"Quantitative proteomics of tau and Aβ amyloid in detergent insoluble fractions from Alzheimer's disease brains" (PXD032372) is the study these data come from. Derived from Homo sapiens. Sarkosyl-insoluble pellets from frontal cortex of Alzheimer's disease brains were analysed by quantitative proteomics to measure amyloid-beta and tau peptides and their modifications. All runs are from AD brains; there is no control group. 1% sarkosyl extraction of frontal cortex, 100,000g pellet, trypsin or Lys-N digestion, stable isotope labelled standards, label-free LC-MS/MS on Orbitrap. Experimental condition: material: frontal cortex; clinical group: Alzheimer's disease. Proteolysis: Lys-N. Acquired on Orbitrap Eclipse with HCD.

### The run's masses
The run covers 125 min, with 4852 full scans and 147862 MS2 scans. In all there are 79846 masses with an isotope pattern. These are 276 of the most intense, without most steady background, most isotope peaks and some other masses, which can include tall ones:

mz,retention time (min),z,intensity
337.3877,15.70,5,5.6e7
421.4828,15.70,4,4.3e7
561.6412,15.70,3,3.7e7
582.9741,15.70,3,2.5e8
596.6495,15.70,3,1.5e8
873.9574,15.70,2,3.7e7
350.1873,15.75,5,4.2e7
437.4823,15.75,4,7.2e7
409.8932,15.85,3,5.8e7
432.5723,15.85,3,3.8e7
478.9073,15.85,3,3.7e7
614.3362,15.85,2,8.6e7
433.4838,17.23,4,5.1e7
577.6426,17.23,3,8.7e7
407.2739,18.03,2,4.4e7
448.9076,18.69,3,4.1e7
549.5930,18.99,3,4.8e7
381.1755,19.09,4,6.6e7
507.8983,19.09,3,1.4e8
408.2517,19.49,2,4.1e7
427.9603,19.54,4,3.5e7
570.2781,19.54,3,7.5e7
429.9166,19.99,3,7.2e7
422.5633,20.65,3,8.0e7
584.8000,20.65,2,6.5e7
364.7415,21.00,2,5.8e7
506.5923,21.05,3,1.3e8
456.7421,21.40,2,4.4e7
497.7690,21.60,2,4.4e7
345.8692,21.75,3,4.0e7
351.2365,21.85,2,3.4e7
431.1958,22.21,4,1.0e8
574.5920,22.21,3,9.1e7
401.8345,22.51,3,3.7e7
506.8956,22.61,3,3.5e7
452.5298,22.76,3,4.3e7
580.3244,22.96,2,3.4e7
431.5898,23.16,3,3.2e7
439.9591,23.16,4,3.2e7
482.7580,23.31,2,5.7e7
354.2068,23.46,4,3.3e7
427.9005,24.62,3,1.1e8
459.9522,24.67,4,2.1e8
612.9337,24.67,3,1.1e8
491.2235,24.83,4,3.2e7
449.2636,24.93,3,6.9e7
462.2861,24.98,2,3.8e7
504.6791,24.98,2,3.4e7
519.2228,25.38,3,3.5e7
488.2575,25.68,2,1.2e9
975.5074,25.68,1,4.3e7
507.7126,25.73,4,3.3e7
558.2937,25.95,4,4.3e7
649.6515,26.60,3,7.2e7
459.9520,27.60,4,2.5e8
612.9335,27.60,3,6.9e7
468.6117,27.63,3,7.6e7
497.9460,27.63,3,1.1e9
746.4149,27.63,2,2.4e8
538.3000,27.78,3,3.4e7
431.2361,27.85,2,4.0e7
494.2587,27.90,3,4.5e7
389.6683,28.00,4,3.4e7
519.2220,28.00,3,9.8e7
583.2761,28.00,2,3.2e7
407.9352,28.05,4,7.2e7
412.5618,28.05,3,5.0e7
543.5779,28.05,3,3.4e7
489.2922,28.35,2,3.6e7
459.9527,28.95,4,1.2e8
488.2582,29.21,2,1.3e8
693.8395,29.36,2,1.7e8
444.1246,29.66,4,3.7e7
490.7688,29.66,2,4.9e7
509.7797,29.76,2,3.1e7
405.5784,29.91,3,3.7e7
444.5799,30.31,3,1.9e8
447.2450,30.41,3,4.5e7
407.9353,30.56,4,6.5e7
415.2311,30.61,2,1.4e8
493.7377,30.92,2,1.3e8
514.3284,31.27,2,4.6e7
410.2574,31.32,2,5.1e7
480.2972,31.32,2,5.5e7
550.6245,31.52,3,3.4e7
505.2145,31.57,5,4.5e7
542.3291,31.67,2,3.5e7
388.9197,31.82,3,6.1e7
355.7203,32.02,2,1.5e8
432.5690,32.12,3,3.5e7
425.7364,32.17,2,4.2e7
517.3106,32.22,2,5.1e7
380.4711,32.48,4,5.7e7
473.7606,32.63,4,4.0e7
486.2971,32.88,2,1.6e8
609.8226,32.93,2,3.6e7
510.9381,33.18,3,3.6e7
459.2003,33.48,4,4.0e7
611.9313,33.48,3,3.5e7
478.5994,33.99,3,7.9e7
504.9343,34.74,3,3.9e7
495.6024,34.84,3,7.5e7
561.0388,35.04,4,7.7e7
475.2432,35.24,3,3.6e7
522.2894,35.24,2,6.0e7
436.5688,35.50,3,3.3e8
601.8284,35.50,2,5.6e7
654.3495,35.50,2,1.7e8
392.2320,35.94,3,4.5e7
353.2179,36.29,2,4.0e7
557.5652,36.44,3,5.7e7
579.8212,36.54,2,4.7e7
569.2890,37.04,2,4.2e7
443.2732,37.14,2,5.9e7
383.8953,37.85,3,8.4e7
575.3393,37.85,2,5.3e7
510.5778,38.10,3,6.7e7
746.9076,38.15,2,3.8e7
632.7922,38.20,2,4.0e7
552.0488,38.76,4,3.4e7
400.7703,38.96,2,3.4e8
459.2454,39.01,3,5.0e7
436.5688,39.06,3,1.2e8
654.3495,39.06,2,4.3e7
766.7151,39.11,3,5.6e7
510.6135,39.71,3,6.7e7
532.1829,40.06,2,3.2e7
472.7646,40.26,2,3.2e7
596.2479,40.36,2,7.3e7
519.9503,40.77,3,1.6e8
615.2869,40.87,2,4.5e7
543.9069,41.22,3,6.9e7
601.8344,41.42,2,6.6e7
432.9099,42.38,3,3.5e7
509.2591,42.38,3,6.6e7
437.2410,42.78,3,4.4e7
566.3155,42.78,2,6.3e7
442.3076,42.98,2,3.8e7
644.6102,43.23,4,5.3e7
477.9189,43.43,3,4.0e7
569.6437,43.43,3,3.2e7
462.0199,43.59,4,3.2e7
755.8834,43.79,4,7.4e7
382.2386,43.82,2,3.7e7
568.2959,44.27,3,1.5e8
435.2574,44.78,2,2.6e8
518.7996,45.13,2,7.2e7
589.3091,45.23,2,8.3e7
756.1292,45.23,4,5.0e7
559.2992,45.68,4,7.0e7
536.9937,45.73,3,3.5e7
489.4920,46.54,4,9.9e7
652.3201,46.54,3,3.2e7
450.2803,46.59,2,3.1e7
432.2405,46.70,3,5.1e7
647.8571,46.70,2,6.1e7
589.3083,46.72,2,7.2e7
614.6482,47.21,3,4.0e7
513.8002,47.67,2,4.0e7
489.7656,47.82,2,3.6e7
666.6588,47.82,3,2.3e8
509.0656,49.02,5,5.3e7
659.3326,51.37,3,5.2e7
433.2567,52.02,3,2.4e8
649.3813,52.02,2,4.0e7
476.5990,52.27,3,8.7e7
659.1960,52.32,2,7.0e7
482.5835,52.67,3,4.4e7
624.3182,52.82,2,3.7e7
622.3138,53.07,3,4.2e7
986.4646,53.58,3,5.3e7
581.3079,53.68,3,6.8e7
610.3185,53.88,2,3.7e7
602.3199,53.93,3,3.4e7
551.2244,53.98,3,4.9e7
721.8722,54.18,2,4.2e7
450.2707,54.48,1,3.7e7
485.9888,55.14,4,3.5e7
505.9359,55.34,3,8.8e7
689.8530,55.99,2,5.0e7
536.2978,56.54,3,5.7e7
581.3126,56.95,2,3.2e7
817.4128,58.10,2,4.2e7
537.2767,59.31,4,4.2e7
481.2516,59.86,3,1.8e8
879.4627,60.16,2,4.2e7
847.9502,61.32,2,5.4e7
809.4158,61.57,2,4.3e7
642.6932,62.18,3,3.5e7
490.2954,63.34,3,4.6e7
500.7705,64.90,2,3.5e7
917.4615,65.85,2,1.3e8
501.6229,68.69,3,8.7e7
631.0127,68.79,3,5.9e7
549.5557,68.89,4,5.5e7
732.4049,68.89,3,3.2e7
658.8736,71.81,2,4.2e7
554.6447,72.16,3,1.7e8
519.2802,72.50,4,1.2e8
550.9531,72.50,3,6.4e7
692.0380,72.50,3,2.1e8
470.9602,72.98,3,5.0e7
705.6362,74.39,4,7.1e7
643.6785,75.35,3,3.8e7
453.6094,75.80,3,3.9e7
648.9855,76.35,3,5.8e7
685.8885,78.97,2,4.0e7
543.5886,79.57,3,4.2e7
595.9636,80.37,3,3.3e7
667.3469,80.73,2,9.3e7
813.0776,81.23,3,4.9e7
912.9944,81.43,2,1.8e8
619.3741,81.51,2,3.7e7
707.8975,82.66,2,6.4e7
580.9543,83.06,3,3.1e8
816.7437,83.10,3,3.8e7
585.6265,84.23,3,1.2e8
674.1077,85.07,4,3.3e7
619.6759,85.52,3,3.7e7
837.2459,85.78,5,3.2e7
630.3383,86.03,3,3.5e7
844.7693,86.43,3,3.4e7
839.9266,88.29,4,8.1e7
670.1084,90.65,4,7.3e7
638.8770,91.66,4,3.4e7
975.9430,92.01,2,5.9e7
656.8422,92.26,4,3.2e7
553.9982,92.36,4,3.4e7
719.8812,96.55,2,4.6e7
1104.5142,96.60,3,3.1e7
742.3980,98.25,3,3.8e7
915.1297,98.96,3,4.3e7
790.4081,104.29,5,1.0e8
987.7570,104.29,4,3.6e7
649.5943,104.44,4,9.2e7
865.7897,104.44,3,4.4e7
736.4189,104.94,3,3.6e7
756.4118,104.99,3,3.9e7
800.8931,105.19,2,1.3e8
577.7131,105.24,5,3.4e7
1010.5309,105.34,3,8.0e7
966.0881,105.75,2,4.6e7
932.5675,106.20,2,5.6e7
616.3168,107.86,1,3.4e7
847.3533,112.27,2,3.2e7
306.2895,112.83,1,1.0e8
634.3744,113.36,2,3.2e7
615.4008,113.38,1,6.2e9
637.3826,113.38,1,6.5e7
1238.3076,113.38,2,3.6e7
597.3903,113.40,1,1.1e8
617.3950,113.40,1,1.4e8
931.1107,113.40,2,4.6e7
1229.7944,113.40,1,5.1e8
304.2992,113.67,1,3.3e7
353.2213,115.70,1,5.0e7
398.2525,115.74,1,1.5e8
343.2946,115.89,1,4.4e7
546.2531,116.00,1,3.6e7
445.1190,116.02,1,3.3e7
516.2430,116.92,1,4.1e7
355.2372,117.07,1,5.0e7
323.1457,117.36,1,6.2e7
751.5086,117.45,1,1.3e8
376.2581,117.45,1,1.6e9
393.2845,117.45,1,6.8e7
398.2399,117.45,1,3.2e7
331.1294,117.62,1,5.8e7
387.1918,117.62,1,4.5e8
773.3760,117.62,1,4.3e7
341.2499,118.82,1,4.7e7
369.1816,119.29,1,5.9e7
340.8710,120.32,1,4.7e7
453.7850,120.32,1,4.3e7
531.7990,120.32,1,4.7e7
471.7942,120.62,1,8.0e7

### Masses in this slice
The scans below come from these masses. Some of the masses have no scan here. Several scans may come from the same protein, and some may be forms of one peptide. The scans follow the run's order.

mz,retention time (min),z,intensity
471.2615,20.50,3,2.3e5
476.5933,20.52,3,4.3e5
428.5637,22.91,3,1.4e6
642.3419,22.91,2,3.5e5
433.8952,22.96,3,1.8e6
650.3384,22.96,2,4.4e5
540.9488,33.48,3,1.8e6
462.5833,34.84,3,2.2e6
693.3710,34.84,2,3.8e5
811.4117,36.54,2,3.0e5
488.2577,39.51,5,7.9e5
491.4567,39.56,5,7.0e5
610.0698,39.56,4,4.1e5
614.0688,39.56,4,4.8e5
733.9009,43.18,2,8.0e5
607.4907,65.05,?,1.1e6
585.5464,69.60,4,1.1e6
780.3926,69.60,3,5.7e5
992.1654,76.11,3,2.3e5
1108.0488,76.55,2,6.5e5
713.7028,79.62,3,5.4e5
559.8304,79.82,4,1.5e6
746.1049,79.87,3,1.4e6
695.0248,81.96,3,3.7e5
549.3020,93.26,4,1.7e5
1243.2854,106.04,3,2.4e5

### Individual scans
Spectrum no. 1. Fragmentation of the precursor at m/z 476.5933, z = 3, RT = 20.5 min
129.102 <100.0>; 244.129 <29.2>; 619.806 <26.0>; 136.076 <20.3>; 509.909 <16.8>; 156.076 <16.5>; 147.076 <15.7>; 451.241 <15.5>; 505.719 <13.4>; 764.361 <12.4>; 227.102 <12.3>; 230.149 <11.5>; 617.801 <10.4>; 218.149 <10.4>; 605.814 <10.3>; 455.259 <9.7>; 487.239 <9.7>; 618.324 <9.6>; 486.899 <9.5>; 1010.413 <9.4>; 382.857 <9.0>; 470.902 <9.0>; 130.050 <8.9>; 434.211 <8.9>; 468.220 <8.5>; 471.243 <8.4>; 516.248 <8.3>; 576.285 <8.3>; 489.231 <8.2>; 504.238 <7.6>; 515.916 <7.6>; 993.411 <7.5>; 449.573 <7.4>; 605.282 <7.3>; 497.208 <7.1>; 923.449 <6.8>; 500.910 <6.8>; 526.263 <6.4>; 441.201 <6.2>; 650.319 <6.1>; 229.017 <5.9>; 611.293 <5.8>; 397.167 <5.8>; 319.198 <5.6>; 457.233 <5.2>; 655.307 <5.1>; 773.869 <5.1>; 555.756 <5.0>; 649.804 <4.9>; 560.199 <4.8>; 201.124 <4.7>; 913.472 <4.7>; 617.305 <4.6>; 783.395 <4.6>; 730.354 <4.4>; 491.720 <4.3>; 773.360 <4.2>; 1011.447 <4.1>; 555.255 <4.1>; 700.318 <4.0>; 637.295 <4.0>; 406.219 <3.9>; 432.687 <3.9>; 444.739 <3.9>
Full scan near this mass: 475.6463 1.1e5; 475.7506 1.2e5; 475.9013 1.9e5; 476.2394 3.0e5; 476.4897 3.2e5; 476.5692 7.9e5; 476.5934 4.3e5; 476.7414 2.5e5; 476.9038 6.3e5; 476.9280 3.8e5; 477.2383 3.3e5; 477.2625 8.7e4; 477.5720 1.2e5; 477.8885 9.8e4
Hits: {"KKQIM(+15.99)KEIQEH": "strong"}
Source protein: Septin-7 (SEPTIN7, Q16181)
Peak identities: 129.102 [b2++], 156.076 [y1], 455.259 [precursor-CH4SO+++], 526.263 [y4], 655.307 [y5], 783.395 [y6], 637.295 [y5-H2O]

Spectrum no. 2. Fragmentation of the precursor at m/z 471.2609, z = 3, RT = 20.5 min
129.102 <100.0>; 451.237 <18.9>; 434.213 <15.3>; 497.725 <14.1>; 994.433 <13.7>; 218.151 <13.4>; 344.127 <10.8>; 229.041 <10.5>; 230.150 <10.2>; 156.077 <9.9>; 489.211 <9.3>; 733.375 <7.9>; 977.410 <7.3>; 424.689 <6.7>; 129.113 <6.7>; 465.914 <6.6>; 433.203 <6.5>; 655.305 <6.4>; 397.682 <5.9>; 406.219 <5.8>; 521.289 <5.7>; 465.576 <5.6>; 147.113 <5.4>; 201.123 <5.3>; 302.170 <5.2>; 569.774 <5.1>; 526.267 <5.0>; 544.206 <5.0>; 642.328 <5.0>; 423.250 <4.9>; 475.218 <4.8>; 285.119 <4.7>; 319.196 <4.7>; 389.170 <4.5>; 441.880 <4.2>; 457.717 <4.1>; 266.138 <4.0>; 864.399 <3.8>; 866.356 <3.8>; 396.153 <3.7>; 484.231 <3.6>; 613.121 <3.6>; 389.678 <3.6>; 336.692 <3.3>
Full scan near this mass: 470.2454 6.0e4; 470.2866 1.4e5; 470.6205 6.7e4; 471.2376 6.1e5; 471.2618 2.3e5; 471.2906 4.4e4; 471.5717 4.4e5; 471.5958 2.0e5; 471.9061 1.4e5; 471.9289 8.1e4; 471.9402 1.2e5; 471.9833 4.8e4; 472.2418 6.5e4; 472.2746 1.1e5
Relative to scan 1, the neutral mass is about 16.00 Da lighter. Shared peaks include scan 1's b2++, y1, y4 and y5.
Hits: {"KKQIMKEIQEH": "strong"}
Source protein: Septin-7 (SEPTIN7, Q16181)
Peak identities: 129.102 [b2++], 156.077 [y1], 655.305 [y5], 526.267 [y4], 285.119 [y2], 396.153 [y3-NH3]

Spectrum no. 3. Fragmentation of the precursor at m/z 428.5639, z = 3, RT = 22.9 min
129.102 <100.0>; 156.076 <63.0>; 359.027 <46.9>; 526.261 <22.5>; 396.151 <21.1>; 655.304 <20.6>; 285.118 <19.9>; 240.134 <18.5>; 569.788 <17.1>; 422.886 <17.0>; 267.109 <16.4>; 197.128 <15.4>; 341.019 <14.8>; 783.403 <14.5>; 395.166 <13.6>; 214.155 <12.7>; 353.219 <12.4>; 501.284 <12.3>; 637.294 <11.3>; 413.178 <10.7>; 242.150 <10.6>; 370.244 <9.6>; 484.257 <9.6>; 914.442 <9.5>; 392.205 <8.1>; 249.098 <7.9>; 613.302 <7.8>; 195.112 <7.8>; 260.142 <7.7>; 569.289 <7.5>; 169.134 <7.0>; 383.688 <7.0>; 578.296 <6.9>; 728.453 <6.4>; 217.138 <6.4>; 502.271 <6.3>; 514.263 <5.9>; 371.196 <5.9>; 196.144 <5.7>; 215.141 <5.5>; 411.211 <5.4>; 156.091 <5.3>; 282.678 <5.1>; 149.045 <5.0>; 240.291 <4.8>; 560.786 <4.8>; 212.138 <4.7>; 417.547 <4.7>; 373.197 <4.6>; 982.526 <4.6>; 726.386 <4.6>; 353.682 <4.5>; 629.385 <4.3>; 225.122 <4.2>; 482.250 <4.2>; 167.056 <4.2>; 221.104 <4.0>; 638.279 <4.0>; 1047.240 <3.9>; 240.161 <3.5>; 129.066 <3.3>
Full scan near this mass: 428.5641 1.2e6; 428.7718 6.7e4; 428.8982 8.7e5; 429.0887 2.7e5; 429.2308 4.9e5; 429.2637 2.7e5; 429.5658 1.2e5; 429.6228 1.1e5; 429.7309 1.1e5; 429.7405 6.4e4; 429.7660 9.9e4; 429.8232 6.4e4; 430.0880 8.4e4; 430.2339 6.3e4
Compared with scan 2, the neutral mass is about 128.09 Da lighter. Recurring here: scan 2's y1, y2, y4 and y5.
Hits: {"KQIMKEIQEH": "very strong"}
Source protein: Septin-7 (SEPTIN7, Q16181)
Peak identities: 156.076 [y1], 526.261 [y4], 396.151 [y3-NH3], 655.304 [y5], 285.118 [y2], 240.134 [b2-NH3], 569.788 [y9-NH3++], 422.886 [precursor-NH3+++], 267.109 [y2-H2O], 783.403 [y6], 395.166 [y3-H2O], 214.155 [int QI-CO], 353.219 [b3-NH3], 501.284 [b4], 637.294 [y5-H2O], 413.178 [y3], 242.150 [int QI], 370.244 [b3], 484.257 [b4-NH3], 914.442 [y7], 392.205 [y6++], 260.142 [int MK], 569.289 [y9-H2O++], 383.688 [y6-NH3++], 578.296 [y9++], 502.271 [int IMKE], 514.263 [y8++], 371.196 [b6-NH3++], 982.526 [b8-NH3], 629.385 [b5], 638.279 [y5-NH3]

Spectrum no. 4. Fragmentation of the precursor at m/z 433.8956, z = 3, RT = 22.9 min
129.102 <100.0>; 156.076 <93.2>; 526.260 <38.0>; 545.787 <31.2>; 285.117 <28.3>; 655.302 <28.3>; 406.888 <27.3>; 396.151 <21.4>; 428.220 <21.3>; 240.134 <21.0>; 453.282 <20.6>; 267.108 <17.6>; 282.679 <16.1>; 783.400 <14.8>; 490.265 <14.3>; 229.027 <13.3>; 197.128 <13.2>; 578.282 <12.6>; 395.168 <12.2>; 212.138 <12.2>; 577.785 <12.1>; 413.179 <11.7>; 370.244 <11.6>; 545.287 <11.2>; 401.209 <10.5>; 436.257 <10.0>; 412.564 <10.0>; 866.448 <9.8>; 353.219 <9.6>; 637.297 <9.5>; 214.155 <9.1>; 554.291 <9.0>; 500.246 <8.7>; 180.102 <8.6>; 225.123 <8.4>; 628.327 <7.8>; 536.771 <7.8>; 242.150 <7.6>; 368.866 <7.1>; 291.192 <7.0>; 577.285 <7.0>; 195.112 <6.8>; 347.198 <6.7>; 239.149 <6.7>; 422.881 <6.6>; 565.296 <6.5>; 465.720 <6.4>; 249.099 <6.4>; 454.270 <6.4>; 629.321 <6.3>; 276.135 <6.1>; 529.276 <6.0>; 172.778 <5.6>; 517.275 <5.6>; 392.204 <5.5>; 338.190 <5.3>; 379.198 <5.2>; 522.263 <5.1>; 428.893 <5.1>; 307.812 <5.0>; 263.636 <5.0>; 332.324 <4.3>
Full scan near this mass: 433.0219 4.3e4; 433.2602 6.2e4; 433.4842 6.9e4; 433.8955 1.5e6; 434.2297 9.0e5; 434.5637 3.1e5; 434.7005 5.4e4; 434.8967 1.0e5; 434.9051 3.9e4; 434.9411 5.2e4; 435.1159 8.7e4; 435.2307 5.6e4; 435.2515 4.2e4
Against scan 3, the neutral mass is about 16.00 Da heavier. Shared peaks include that scan's b3, y1, y2, y3, y4, y5, y6 and y6++. Shifted by that mass, divided by the ion's charge: scan 3's b4 to 517.275, y8++ to 522.263.
Hits: {"KQIM(+15.99)KEIQEH": "very strong"}
Source protein: Septin-7 (SEPTIN7, Q16181)
Peak identities: 156.076 [y1], 526.260 [y4], 285.117 [y2], 655.302 [y5], 396.151 [y3-NH3], 428.220 [precursor-NH3+++], 240.134 [b2-NH3], 453.282 [b4-CH4SO], 267.108 [y2-H2O], 783.400 [y6], 490.265 [y8-CH4SO++], 578.282 [y9-NH3++ isotope], 395.168 [y3-H2O], 577.785 [y9-NH3++], 413.179 [y3], 370.244 [b3], 412.564 [precursor-CH4SO+++], 353.219 [b3-NH3], 637.297 [y5-H2O], 214.155 [int QI-CO], 500.246 [b4-NH3], 242.150 [int QI], 577.285 [y9-H2O++], 239.149 [b2-H2O], 465.720 [y7++], 276.135 [int M(+15.99)K], 517.275 [b4], 392.204 [y6++], 379.198 [b6-NH3++], 522.263 [y8++], 263.636 [y4++]

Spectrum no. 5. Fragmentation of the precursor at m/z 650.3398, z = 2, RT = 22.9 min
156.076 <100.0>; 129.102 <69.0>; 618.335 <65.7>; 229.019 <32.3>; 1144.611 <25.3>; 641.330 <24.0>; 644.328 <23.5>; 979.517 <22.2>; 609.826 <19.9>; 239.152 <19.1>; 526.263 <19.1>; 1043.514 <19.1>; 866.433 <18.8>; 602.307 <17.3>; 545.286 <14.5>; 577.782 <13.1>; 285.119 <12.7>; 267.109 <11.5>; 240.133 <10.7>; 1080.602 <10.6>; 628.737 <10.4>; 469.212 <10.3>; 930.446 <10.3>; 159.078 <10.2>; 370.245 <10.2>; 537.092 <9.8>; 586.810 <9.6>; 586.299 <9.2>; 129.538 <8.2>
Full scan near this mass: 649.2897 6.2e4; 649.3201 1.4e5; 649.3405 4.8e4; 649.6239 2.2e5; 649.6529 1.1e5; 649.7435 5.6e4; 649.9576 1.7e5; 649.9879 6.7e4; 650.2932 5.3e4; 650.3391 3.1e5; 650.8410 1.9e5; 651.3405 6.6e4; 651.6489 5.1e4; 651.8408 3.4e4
Same neutral mass as scan 4, in a different charge state and at about the same time. Recurring here: scan 4's b3, y1, y2 and y4.
Hits: {"KQIM(+15.99)KEIQEH": "very strong"}
Source protein: Septin-7 (SEPTIN7, Q16181)
Peak identities: 156.076 [y1], 1144.611 [b9], 641.330 [precursor-H2O++], 979.517 [y8-CH4SO], 239.152 [b2-H2O], 526.263 [y4], 1043.514 [y8], 866.433 [y7-CH4SO], 577.782 [y9-NH3++], 285.119 [y2], 267.109 [y2-H2O], 240.133 [b2-NH3], 1080.602 [b9-CH4SO], 930.446 [y7], 370.245 [b3], 586.299 [y9++]

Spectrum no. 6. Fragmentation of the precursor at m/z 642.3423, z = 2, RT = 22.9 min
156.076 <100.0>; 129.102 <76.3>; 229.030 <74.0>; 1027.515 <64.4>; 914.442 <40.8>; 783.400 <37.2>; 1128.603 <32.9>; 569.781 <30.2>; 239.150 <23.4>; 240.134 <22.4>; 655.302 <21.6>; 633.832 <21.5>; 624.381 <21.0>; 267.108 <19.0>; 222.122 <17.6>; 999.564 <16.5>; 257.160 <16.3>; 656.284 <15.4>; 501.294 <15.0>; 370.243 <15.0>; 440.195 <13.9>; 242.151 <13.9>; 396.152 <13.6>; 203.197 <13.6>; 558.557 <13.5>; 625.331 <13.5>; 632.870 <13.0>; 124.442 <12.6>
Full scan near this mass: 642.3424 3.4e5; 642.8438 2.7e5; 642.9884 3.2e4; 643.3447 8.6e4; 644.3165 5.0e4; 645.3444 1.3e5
The same neutral mass as scan 3, at another charge and at about the same time. The peaks in common include that scan's b3, b4, y1, y5, y6 and y7.
Hits: {"KQIMKEIQEH": "very strong"}
Source protein: Septin-7 (SEPTIN7, Q16181)
Peak identities: 156.076 [y1], 1027.515 [y8], 914.442 [y7], 783.400 [y6], 1128.603 [b9], 569.781 [y9-NH3++], 239.150 [b2-H2O], 240.134 [b2-NH3], 655.302 [y5], 633.832 [precursor-NH3++], 267.108 [y2-H2O], 999.564 [b8], 257.160 [b2], 501.294 [b4], 370.243 [b3], 242.151 [int QI], 396.152 [y3-NH3]

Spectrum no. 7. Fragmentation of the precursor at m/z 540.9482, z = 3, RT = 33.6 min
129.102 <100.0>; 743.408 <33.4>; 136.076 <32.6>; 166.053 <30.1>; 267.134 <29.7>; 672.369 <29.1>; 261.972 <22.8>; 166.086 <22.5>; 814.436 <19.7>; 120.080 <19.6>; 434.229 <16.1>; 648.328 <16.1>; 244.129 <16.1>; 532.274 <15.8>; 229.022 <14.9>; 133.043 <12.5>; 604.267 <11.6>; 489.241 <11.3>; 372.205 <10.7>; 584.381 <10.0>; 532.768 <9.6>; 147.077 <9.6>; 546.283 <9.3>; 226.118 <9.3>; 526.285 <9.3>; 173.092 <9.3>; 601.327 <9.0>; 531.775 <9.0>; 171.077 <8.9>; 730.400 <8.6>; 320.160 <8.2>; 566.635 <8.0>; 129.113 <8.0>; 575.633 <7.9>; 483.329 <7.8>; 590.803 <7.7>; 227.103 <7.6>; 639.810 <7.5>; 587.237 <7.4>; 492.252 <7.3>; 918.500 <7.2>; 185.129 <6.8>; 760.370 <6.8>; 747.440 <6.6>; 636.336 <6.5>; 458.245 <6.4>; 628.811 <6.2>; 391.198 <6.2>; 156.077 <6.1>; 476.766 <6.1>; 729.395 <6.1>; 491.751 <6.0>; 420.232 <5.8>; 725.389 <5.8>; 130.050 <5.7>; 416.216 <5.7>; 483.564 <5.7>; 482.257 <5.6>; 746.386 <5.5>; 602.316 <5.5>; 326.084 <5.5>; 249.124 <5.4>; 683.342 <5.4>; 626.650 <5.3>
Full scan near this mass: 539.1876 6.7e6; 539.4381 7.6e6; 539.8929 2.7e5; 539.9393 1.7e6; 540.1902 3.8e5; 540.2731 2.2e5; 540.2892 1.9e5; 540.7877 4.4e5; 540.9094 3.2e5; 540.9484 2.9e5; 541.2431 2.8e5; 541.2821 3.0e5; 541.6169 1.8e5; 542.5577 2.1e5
Hits: {"KLAAVTYNGVDNNKN": "very strong"}
Source protein: Septin-7 (SEPTIN7, Q16181)
Peak identities: 136.076 [Imm-Y], 244.129 [y2-NH3], 604.267 [y5], 489.241 [y4], 584.381 [b6], 483.329 [b5], 587.237 [y5-NH3], 918.500 [b9], 747.440 [b7]

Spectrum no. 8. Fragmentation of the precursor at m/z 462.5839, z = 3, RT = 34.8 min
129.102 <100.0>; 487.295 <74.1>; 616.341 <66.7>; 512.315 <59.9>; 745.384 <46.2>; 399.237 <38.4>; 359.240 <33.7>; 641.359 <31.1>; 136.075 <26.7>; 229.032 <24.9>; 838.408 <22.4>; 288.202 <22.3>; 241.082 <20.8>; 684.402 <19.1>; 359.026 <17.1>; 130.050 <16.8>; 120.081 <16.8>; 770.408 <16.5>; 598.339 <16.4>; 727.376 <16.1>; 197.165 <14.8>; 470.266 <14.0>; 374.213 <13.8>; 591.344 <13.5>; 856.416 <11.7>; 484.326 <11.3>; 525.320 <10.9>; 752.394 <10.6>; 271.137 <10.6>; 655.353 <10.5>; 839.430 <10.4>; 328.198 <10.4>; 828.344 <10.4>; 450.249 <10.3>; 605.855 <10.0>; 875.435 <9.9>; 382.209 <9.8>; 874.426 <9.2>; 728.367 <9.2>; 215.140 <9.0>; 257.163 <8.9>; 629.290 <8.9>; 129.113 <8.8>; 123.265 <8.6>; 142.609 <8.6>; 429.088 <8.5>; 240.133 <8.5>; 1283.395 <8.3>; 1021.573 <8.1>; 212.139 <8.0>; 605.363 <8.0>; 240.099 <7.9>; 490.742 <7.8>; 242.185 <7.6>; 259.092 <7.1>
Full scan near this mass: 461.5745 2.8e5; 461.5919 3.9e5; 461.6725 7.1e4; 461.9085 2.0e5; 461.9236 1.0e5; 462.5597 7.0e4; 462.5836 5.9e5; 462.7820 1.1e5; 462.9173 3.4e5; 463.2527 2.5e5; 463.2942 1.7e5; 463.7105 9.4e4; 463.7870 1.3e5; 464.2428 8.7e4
Hits: {"KQAALEEEQARL": "very strong"}
Source protein: Phosphatidylinositol-binding clathrin assembly protein (PICALM, Q13492)
Peak identities: 487.295 [y4], 616.341 [y5], 512.315 [b5], 745.384 [y6], 399.237 [b4], 359.240 [y3], 641.359 [b6], 288.202 [y2], 241.082 [int EE-H2O], 770.408 [b7], 598.339 [y5-H2O], 727.376 [y6-H2O], 470.266 [y4-NH3], 856.416 [y7-H2O], 484.326 [a5], 752.394 [b7-H2O], 271.137 [int QAA], 328.198 [b3], 875.435 [y7 isotope], 382.209 [b4-NH3], 874.426 [y7], 728.367 [y6-NH3], 257.163 [b2], 129.113 [Imm-R], 240.133 [b2-NH3], 259.092 [int EE]

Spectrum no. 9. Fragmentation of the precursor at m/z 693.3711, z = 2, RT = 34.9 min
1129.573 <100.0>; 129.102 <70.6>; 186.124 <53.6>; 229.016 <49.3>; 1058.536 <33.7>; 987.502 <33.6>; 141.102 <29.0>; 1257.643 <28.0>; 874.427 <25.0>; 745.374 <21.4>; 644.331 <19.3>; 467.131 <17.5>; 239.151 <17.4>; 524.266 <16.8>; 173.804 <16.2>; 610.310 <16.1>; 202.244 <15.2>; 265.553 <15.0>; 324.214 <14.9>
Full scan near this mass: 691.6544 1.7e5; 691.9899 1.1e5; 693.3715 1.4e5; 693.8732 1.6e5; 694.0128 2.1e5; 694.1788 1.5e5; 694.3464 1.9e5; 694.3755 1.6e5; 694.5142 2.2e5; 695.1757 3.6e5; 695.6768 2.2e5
Hits: {"KQAALEEEQARL": "very strong"}
Source protein: Phosphatidylinositol-binding clathrin assembly protein (PICALM, Q13492)
Peak identities: 1129.573 [y10], 1058.536 [y9], 987.502 [y8], 1257.643 [y11], 874.427 [y7], 745.374 [y6], 239.151 [b2-H2O]

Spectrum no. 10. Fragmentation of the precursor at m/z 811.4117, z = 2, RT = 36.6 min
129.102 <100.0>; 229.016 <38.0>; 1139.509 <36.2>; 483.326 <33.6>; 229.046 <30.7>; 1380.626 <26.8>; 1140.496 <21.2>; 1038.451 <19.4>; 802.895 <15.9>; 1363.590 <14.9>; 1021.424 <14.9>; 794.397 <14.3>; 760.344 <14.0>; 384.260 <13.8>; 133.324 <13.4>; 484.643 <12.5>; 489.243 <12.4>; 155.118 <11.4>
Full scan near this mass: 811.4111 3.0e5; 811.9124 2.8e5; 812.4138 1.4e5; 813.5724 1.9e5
Hits: {"KLAAVTYN(+0.98)GVDNNKN": "strong"}
Source protein: Septin-7 (SEPTIN7, Q16181)
Peak identities: 1139.509 [y10], 483.326 [b5], 1380.626 [y13], 1038.451 [y9], 802.895 [precursor-NH3++], 1363.590 [y13-NH3], 1021.424 [y9-NH3], 760.344 [y7], 384.260 [b4], 489.243 [y4]

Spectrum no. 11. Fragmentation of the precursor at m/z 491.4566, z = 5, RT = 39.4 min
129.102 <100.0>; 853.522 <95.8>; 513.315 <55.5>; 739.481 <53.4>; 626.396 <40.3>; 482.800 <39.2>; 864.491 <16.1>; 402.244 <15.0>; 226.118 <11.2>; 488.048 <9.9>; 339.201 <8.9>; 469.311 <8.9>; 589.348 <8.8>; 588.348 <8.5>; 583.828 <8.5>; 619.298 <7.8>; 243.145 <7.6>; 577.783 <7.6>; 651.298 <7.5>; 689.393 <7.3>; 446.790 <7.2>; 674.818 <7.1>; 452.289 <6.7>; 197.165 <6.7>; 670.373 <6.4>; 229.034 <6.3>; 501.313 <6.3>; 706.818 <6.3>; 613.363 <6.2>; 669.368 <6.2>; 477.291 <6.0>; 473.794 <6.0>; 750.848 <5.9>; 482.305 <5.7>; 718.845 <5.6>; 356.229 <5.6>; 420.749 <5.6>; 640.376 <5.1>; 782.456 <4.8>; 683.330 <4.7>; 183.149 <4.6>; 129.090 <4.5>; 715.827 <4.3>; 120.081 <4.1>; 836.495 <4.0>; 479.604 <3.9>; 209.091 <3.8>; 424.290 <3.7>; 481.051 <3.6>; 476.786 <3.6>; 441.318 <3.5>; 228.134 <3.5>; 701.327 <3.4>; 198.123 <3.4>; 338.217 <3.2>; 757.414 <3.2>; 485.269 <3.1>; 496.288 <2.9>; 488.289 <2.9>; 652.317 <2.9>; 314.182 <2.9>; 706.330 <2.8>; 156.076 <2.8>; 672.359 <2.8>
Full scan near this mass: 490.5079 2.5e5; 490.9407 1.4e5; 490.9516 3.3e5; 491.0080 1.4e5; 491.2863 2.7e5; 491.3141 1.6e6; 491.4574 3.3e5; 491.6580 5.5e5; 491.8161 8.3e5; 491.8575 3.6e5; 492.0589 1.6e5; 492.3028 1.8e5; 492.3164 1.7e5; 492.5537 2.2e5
Hits: {"KGQLTKSPLAQM(+15.99)EEERREHVA": "strong"}
Source protein: Septin-7 (SEPTIN7, Q16181)
Peak identities: 488.048 [precursor-NH3^5], 619.298 [y10-CH4SO++], 577.783 [y9++], 651.298 [y10++], 706.818 [y11-NH3++], 477.291 [b9++], 750.848 [y12++], 718.845 [y12-CH4SO++], 420.749 [b8++], 314.182 [b3], 706.330 [y11-H2O++]
Another precursor seems to contribute: KAINQGGLTSVAVRG [z=3] - 402.244 [y4], 501.313 [y5], 588.348 [y6], 669.368 [b7], 689.393 [y7], 782.456 [b8]

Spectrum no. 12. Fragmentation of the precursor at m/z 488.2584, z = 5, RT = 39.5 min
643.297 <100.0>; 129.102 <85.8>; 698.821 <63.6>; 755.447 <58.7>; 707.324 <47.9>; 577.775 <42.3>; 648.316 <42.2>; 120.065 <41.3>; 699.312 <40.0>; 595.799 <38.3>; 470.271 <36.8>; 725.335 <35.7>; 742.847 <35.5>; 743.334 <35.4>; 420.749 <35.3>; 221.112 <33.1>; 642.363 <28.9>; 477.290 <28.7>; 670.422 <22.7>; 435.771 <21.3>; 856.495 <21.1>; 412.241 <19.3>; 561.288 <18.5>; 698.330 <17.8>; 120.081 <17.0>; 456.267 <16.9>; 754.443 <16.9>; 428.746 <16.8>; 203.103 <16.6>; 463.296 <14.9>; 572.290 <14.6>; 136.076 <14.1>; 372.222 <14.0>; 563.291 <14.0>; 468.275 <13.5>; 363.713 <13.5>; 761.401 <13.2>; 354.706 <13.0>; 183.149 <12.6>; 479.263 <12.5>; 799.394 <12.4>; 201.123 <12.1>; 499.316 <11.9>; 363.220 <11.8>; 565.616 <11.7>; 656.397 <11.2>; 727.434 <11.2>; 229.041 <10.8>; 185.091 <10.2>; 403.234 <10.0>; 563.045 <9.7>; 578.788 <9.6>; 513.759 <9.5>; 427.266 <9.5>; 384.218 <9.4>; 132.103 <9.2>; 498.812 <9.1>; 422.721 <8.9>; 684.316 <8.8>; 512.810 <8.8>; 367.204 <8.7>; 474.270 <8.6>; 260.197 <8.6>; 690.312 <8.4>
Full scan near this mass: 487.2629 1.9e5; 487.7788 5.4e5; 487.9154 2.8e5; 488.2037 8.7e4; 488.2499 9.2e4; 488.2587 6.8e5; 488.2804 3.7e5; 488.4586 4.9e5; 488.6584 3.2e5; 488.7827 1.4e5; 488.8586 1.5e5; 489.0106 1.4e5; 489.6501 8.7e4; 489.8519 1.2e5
Compared with scan 11, this peptide measures about 15.99 Da lighter. Recurring here: that scan's b8++, b9++ and y9++. Moved by the same mass, divided by the ion's charge: scan 11's y10++ to 643.297, y12++ to 742.847.
Hits: {"KGQLTKSPLAQMEEERREHVA": "strong"}
Source protein: Septin-7 (SEPTIN7, Q16181)
Peak identities: 643.297 [y10++], 698.821 [y11-NH3++], 707.324 [y11++], 577.775 [y9++], 742.847 [y12++], 420.749 [b8++], 642.363 [b12++], 477.290 [b9++], 412.241 [b8-NH3++], 698.330 [y11-H2O++], 372.222 [b7++], 363.713 [b7-NH3++], 799.394 [y13++], 363.220 [b7-H2O++], 565.616 [y14+++], 656.397 [b6], 427.266 [b4], 384.218 [y6++], 512.810 [b10++]

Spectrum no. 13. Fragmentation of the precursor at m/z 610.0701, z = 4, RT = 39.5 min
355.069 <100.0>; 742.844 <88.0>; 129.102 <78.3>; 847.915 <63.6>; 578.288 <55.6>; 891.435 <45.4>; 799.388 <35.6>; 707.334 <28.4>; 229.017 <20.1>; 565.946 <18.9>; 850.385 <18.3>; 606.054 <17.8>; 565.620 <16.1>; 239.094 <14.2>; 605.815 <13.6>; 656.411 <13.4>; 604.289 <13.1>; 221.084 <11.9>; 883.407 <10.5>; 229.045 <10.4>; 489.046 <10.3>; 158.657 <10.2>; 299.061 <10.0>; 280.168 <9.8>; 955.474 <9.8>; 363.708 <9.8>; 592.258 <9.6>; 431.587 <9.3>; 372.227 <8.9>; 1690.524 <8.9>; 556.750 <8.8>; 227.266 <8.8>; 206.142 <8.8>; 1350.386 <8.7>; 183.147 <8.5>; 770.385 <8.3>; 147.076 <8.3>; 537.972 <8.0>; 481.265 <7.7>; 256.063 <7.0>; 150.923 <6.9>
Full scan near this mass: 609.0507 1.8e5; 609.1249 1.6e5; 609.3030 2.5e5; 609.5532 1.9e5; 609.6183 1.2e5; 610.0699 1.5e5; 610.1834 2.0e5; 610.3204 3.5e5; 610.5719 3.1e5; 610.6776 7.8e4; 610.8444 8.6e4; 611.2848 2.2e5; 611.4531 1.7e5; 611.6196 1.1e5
The same neutral mass as scan 12, in a different charge state and at about the same time. Shared peaks include scan 12's b6, b7++, y11++, y12++, y13++ and y14+++.
Hits: {"KGQLTKSPLAQMEEERREHVA": "strong"}
Source protein: Septin-7 (SEPTIN7, Q16181)
Peak identities: 742.844 [y12++], 847.915 [y14++], 891.435 [y15++], 799.388 [y13++], 707.334 [y11++], 565.620 [y14+++], 605.815 [precursor-NH3++++], 656.411 [b6], 955.474 [y16++], 363.708 [b7-NH3++], 372.227 [b7++], 770.385 [y20+++]

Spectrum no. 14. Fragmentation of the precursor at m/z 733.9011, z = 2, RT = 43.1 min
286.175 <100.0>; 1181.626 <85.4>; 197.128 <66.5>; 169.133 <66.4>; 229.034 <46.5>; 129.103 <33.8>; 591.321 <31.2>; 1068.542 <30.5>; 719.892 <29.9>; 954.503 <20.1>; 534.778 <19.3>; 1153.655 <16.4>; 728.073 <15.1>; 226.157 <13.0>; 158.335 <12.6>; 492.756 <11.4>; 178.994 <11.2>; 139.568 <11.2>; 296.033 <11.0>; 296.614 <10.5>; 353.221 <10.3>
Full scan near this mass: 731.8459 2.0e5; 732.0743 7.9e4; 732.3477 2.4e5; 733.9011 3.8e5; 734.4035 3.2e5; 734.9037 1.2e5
Hits: {"KPTVASQNQNLPVA": "strong"}
Source protein: Phosphatidylinositol-binding clathrin assembly protein (PICALM, Q13492)
Peak identities: 286.175 [y3], 1181.626 [b11], 197.128 [int PV], 169.133 [int PV-CO], 591.321 [b11++], 1068.542 [b10], 954.503 [b9], 534.778 [b10++], 226.157 [b2]

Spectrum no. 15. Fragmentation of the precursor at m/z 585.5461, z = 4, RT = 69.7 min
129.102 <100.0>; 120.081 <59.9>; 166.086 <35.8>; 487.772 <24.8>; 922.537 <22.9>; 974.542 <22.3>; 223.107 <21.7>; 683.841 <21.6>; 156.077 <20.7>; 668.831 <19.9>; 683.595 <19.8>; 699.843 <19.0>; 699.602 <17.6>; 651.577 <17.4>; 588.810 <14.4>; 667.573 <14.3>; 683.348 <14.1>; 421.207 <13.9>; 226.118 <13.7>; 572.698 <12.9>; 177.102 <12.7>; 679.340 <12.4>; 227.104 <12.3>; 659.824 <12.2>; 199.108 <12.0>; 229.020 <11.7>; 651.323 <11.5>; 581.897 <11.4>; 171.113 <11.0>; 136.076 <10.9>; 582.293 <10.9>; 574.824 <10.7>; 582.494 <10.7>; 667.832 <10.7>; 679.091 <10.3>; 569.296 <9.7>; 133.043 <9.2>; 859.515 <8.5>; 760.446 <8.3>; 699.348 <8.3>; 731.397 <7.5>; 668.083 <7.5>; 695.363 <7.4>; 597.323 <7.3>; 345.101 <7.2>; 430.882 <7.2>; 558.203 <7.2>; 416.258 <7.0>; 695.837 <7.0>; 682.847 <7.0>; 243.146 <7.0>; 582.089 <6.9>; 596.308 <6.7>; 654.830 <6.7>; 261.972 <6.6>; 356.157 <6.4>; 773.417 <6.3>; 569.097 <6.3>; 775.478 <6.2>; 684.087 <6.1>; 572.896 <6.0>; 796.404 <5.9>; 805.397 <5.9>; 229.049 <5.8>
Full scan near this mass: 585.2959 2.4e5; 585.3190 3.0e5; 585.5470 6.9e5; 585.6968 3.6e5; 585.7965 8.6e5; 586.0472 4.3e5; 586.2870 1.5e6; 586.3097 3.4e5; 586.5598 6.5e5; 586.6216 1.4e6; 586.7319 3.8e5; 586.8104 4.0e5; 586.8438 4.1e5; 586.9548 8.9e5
Hits: {"KIKIYEFPETDDEEENKLV": "strong"}
Source protein: Septin-7 (SEPTIN7, Q16181)
Peak identities: 120.081 [Imm-F], 922.537 [b7], 136.076 [Imm-Y], 574.824 [b9++], 731.397 [y6], 682.847 [b11++], 775.478 [b6]

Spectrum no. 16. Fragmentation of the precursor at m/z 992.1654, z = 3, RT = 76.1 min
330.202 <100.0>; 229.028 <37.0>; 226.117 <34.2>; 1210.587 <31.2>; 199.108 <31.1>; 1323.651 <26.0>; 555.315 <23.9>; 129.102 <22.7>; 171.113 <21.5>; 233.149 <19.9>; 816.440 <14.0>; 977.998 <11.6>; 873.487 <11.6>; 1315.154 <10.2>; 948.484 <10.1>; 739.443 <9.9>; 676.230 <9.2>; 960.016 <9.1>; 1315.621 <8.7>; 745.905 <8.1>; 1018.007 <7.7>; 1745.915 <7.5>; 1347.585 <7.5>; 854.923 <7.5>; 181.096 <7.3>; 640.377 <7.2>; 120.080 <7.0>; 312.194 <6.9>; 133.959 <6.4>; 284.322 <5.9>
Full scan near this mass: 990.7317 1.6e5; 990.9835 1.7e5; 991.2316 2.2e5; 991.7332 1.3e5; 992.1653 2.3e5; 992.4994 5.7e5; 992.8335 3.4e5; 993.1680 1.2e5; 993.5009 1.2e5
Hits: {"KKPQSAVYSTGSNGILLC(+57.02)EAEGEPQPTI": "strong"}
Source protein: Neural cell adhesion molecule L1-like protein (CHL1, O00533)
Peak identities: 330.202 [y3], 226.117 [int PQ], 1210.587 [b23++], 199.108 [int PT], 555.315 [y5], 129.102 [b2++], 171.113 [int AV], 233.149 [y2], 816.440 [b16++], 739.443 [b7], 181.096 [int PT-H2O], 640.377 [b6], 312.194 [y3-H2O]

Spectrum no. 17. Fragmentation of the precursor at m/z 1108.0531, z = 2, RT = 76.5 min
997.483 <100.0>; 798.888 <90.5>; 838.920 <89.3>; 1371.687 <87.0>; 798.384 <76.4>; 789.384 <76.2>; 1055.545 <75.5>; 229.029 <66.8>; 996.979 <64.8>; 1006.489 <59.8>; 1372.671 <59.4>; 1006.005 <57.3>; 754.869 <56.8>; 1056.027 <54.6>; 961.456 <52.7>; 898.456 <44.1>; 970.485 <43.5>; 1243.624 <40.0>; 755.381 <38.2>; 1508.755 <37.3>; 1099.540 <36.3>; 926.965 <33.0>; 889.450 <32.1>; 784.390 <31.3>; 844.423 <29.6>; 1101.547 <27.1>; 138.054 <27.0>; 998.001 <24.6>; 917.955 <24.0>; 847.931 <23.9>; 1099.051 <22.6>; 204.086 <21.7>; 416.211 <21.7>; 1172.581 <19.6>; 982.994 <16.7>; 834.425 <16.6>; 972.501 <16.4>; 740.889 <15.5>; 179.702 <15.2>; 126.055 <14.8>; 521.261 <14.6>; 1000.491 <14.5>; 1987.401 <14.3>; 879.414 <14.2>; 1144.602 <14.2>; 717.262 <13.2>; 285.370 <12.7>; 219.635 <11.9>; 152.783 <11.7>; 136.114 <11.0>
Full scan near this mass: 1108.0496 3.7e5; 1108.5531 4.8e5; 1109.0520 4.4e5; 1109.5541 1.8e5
Hits: {"(+42.01)-SGQSLTDRITAAQHSVTGSAVS": "very strong"}
Source protein: Phosphatidylinositol-binding clathrin assembly protein (PICALM, Q13492)
Peak identities: 997.483 [b20-NH3++], 798.888 [b15++ isotope], 838.920 [b16-H2O++], 1371.687 [b13], 798.384 [b15++], 789.384 [b15-H2O++], 1055.545 [b21++], 996.979 [b20-H2O++], 1006.489 [y20-NH3++], 1006.005 [b20++], 754.869 [b14++], 961.456 [b19-H2O++], 898.456 [b17++], 970.485 [b19++], 1243.624 [b12], 1508.755 [b14], 1099.540 [precursor-NH3++], 926.965 [b18++], 889.450 [b17-H2O++], 844.423 [y9], 1101.547 [b10], 917.955 [b18-H2O++], 847.931 [b16++], 1099.051 [precursor-H2O++], 1172.581 [b11], 521.261 [y6], 1000.491 [b9], 1144.602 [a11]

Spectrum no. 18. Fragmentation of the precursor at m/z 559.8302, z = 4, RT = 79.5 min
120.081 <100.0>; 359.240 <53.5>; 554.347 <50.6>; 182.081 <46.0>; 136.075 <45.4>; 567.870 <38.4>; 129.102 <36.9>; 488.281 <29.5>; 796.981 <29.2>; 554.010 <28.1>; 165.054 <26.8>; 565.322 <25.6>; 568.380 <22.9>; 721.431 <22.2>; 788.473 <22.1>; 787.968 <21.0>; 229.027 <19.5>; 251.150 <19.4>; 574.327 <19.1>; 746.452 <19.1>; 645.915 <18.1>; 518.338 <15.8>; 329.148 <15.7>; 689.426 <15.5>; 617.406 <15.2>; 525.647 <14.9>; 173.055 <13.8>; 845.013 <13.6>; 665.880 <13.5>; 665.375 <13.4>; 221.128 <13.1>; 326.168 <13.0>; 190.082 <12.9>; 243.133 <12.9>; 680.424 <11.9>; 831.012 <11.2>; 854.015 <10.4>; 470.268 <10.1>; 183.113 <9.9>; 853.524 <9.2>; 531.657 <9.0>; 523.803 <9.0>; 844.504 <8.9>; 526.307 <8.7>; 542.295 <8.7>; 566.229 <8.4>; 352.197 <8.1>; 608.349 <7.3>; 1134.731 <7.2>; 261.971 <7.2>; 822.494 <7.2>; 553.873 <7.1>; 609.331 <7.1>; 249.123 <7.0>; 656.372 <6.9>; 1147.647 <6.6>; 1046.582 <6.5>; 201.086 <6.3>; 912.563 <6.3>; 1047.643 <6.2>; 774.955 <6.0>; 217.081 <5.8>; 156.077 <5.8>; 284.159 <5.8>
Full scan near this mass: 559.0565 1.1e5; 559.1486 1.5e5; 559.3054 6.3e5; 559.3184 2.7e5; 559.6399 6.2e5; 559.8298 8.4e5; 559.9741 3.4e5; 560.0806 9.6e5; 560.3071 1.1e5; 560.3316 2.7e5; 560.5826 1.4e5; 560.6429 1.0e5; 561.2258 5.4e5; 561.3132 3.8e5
Hits: {"KIKDRLPLAVVGSNTIIEVNG": "strong"}
Source protein: Septin-7 (SEPTIN7, Q16181)
Peak identities: 567.870 [b10++], 796.981 [b15++], 788.473 [b15-NH3++], 787.968 [b15-H2O++], 746.452 [b14++], 645.915 [b12++], 518.338 [b9++], 689.426 [b13++], 617.406 [b11++], 173.055 [y2-NH3], 845.013 [b16-NH3++], 190.082 [y2], 680.424 [b13-H2O++], 853.524 [b16++], 531.657 [b15+++], 844.504 [b16-H2O++], 1134.731 [b10]

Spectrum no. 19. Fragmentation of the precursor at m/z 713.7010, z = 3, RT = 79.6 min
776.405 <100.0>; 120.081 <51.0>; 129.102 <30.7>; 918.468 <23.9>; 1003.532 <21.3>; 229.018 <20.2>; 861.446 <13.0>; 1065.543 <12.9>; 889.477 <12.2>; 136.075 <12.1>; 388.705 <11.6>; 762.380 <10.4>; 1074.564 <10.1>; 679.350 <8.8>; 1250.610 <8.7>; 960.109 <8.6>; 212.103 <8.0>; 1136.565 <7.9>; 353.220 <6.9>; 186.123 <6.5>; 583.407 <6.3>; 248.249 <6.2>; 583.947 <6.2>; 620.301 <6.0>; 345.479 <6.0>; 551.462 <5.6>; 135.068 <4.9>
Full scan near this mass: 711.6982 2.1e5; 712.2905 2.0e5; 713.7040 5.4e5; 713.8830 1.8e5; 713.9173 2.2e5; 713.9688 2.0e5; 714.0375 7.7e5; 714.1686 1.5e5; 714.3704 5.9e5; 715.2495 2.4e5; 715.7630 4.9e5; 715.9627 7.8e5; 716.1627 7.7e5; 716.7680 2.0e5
Hits: {"KNLE(+57.02)GYVGFANLPNQVYR": "very weak", "K(+57.02)NLEGYVGFANLPNQVYR": "very weak", "(+57.02)-KNLEGYVGFANLPNQVYR": "very weak"}
Source protein: Septin-7 (SEPTIN7, Q16181), if the peptide is right
Peak identities, assuming the first: 776.405 [y6], 120.081 [Imm-F], 918.468 [b8], 1003.532 [y8], 861.446 [b7], 1065.543 [b9], 889.477 [y7], 136.075 [Imm-Y], 388.705 [y6++], 762.380 [b6], 1074.564 [y9], 679.350 [y5], 1250.610 [b11], 212.103 [int PN], 1136.565 [b10]

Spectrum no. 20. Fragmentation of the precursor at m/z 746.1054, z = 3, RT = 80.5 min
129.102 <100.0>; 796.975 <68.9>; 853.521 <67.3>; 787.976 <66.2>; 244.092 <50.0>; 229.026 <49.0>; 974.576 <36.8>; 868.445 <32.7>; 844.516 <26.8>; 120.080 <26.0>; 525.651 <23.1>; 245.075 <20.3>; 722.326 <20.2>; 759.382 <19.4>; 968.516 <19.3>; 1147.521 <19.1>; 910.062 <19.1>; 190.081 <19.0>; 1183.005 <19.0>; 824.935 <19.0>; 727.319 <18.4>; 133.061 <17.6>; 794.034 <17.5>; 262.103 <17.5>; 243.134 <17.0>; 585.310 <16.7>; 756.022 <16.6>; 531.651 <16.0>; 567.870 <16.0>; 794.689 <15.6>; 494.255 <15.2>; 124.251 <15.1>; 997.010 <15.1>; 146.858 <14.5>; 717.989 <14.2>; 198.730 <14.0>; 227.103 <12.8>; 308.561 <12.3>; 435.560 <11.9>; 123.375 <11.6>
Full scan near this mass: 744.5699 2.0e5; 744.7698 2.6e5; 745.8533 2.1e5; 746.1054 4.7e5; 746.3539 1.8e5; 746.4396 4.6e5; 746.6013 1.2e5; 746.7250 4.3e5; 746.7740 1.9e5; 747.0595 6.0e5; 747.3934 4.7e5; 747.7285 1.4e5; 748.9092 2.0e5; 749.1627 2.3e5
The same neutral mass as scan 18, in a different charge state. Shared peaks include scan 18's b10++, b15++, b16++ and y2.
Hits: {"KIKDRLPLAVVGSNTIIEVNG": "strong"}
Source protein: Septin-7 (SEPTIN7, Q16181)
Peak identities: 796.975 [b15++], 853.521 [b16++], 787.976 [b15-H2O++], 974.576 [b18++], 844.516 [b16-H2O++], 910.062 [b17++], 190.081 [y2], 567.870 [b10++]

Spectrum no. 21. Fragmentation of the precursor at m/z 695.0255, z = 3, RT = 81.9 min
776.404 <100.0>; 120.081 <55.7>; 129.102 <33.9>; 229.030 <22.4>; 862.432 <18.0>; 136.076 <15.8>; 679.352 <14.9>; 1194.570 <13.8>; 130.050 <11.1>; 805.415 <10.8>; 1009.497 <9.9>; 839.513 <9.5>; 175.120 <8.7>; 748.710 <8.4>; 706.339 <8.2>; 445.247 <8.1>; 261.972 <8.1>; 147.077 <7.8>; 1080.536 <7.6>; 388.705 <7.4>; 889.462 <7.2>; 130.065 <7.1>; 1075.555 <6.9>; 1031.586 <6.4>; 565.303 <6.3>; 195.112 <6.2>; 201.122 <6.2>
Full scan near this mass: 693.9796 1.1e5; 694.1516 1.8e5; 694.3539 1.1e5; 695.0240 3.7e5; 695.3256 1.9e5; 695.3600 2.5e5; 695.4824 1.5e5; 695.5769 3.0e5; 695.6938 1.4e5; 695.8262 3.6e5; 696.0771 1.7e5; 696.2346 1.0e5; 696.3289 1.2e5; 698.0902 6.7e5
Hits: {"KN(+0.98)LEGYVGFANLPNQVYR": "strong"}
Source protein: Septin-7 (SEPTIN7, Q16181)
Peak identities: 776.404 [y6], 120.081 [Imm-F], 862.432 [b8], 136.076 [Imm-Y], 679.352 [y5], 1194.570 [b11], 805.415 [b7], 1009.497 [b9], 175.120 [y1], 706.339 [b6], 445.247 [y7++], 1080.536 [b10], 388.705 [y6++], 565.303 [y4]

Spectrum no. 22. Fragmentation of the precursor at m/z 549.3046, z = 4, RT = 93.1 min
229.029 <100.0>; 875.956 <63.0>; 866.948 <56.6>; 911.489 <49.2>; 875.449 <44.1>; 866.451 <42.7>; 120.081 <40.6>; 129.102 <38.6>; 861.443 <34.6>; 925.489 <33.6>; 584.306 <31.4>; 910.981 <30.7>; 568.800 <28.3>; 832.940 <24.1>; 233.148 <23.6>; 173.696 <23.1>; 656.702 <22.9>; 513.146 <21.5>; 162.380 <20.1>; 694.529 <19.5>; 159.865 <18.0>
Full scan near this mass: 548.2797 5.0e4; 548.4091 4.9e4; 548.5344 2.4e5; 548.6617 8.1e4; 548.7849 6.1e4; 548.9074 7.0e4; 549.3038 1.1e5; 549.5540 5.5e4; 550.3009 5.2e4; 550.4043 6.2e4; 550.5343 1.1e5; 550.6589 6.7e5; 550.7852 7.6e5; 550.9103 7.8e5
Hits: unknown

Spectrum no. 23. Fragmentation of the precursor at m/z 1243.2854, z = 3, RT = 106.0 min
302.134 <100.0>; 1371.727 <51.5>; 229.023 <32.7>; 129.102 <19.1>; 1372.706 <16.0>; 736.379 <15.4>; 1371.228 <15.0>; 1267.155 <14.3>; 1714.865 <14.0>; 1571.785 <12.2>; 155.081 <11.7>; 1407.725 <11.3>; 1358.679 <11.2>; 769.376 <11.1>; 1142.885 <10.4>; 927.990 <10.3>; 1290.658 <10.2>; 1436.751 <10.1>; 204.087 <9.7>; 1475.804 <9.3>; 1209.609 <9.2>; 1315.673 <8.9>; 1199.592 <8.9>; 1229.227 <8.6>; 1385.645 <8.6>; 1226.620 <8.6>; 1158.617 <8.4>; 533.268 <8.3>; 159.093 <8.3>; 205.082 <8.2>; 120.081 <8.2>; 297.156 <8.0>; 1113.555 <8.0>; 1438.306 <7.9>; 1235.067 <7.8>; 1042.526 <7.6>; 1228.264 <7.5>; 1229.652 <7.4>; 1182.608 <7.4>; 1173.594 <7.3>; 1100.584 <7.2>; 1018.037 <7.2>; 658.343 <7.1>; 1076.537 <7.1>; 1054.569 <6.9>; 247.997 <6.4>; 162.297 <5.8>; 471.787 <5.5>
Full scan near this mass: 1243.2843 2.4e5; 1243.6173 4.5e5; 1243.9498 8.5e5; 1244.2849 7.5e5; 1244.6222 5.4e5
Hits: {"KLVSDDLDSSLANLVGNLGIGNGTTKNDVNWSQPGE": "weak"}
Source protein: Phosphatidylinositol-binding clathrin assembly protein (PICALM, Q13492), if the peptide is right
Peak identities: 302.134 [y3], 736.379 [b14++], 1358.679 [b13], 927.990 [b18++], 1226.620 [b12-H2O], 159.093 [Imm-W], 205.082 [y2], 1173.594 [b11], 658.343 [b6]

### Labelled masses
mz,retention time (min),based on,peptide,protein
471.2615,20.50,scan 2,KKQIMKEIQEH,SEPTIN7
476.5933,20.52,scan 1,KKQIM(+15.99)KEIQEH,SEPTIN7
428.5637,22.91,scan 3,KQIMKEIQEH,SEPTIN7
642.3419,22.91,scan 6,KQIMKEIQEH,SEPTIN7
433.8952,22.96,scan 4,KQIM(+15.99)KEIQEH,SEPTIN7
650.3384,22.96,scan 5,KQIM(+15.99)KEIQEH,SEPTIN7
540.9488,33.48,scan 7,KLAAVTYNGVDNNKN,SEPTIN7
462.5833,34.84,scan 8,KQAALEEEQARL,PICALM
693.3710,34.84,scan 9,KQAALEEEQARL,PICALM
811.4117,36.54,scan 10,KLAAVTYN(+0.98)GVDNNKN,SEPTIN7
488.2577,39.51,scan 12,KGQLTKSPLAQMEEERREHVA,SEPTIN7
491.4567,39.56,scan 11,KGQLTKSPLAQM(+15.99)EEERREHVA,SEPTIN7
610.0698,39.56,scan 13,KGQLTKSPLAQMEEERREHVA,SEPTIN7
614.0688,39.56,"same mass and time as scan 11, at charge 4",KGQLTKSPLAQM(+15.99)EEERREHVA,SEPTIN7
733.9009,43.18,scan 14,KPTVASQNQNLPVA,PICALM
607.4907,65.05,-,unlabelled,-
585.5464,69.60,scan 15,KIKIYEFPETDDEEENKLV,SEPTIN7
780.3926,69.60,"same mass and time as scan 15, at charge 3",KIKIYEFPETDDEEENKLV,SEPTIN7
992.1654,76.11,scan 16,KKPQSAVYSTGSNGILLC(+57.02)EAEGEPQPTI,CHL1
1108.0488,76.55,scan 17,(+42.01)-SGQSLTDRITAAQHSVTGSAVS,PICALM
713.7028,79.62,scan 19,KNLE(+57.02)GYVGFANLPNQVYR (only a guess),"SEPTIN7, if the peptide is right"
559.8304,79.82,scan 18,KIKDRLPLAVVGSNTIIEVNG,SEPTIN7
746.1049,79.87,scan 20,KIKDRLPLAVVGSNTIIEVNG,SEPTIN7
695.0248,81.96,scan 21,KN(+0.98)LEGYVGFANLPNQVYR,SEPTIN7
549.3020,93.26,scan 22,unlabelled,-
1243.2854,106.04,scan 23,KLVSDDLDSSLANLVGNLGIGNGTTKNDVNWSQPGE (uncertain),"PICALM, if the peptide is right"

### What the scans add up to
- Scans 1, 2, 3, 4, 5, 6, 7, 10, 11, 12, 13, 15, 18, 20 and 21: 7 peptides of Septin-7 (SEPTIN7, Q16181). These scans cover residues 25-42, 208-237, 239-259 and 313-348 of its 437 residues. Scan 19 may belong here too.
- Scans 8, 9, 14 and 17: 3 peptides of Phosphatidylinositol-binding clathrin assembly protein (PICALM, Q13492). These scans cover residues 2-23, 324-335 and 515-528 of its 652 residues. Scan 23 may belong here too.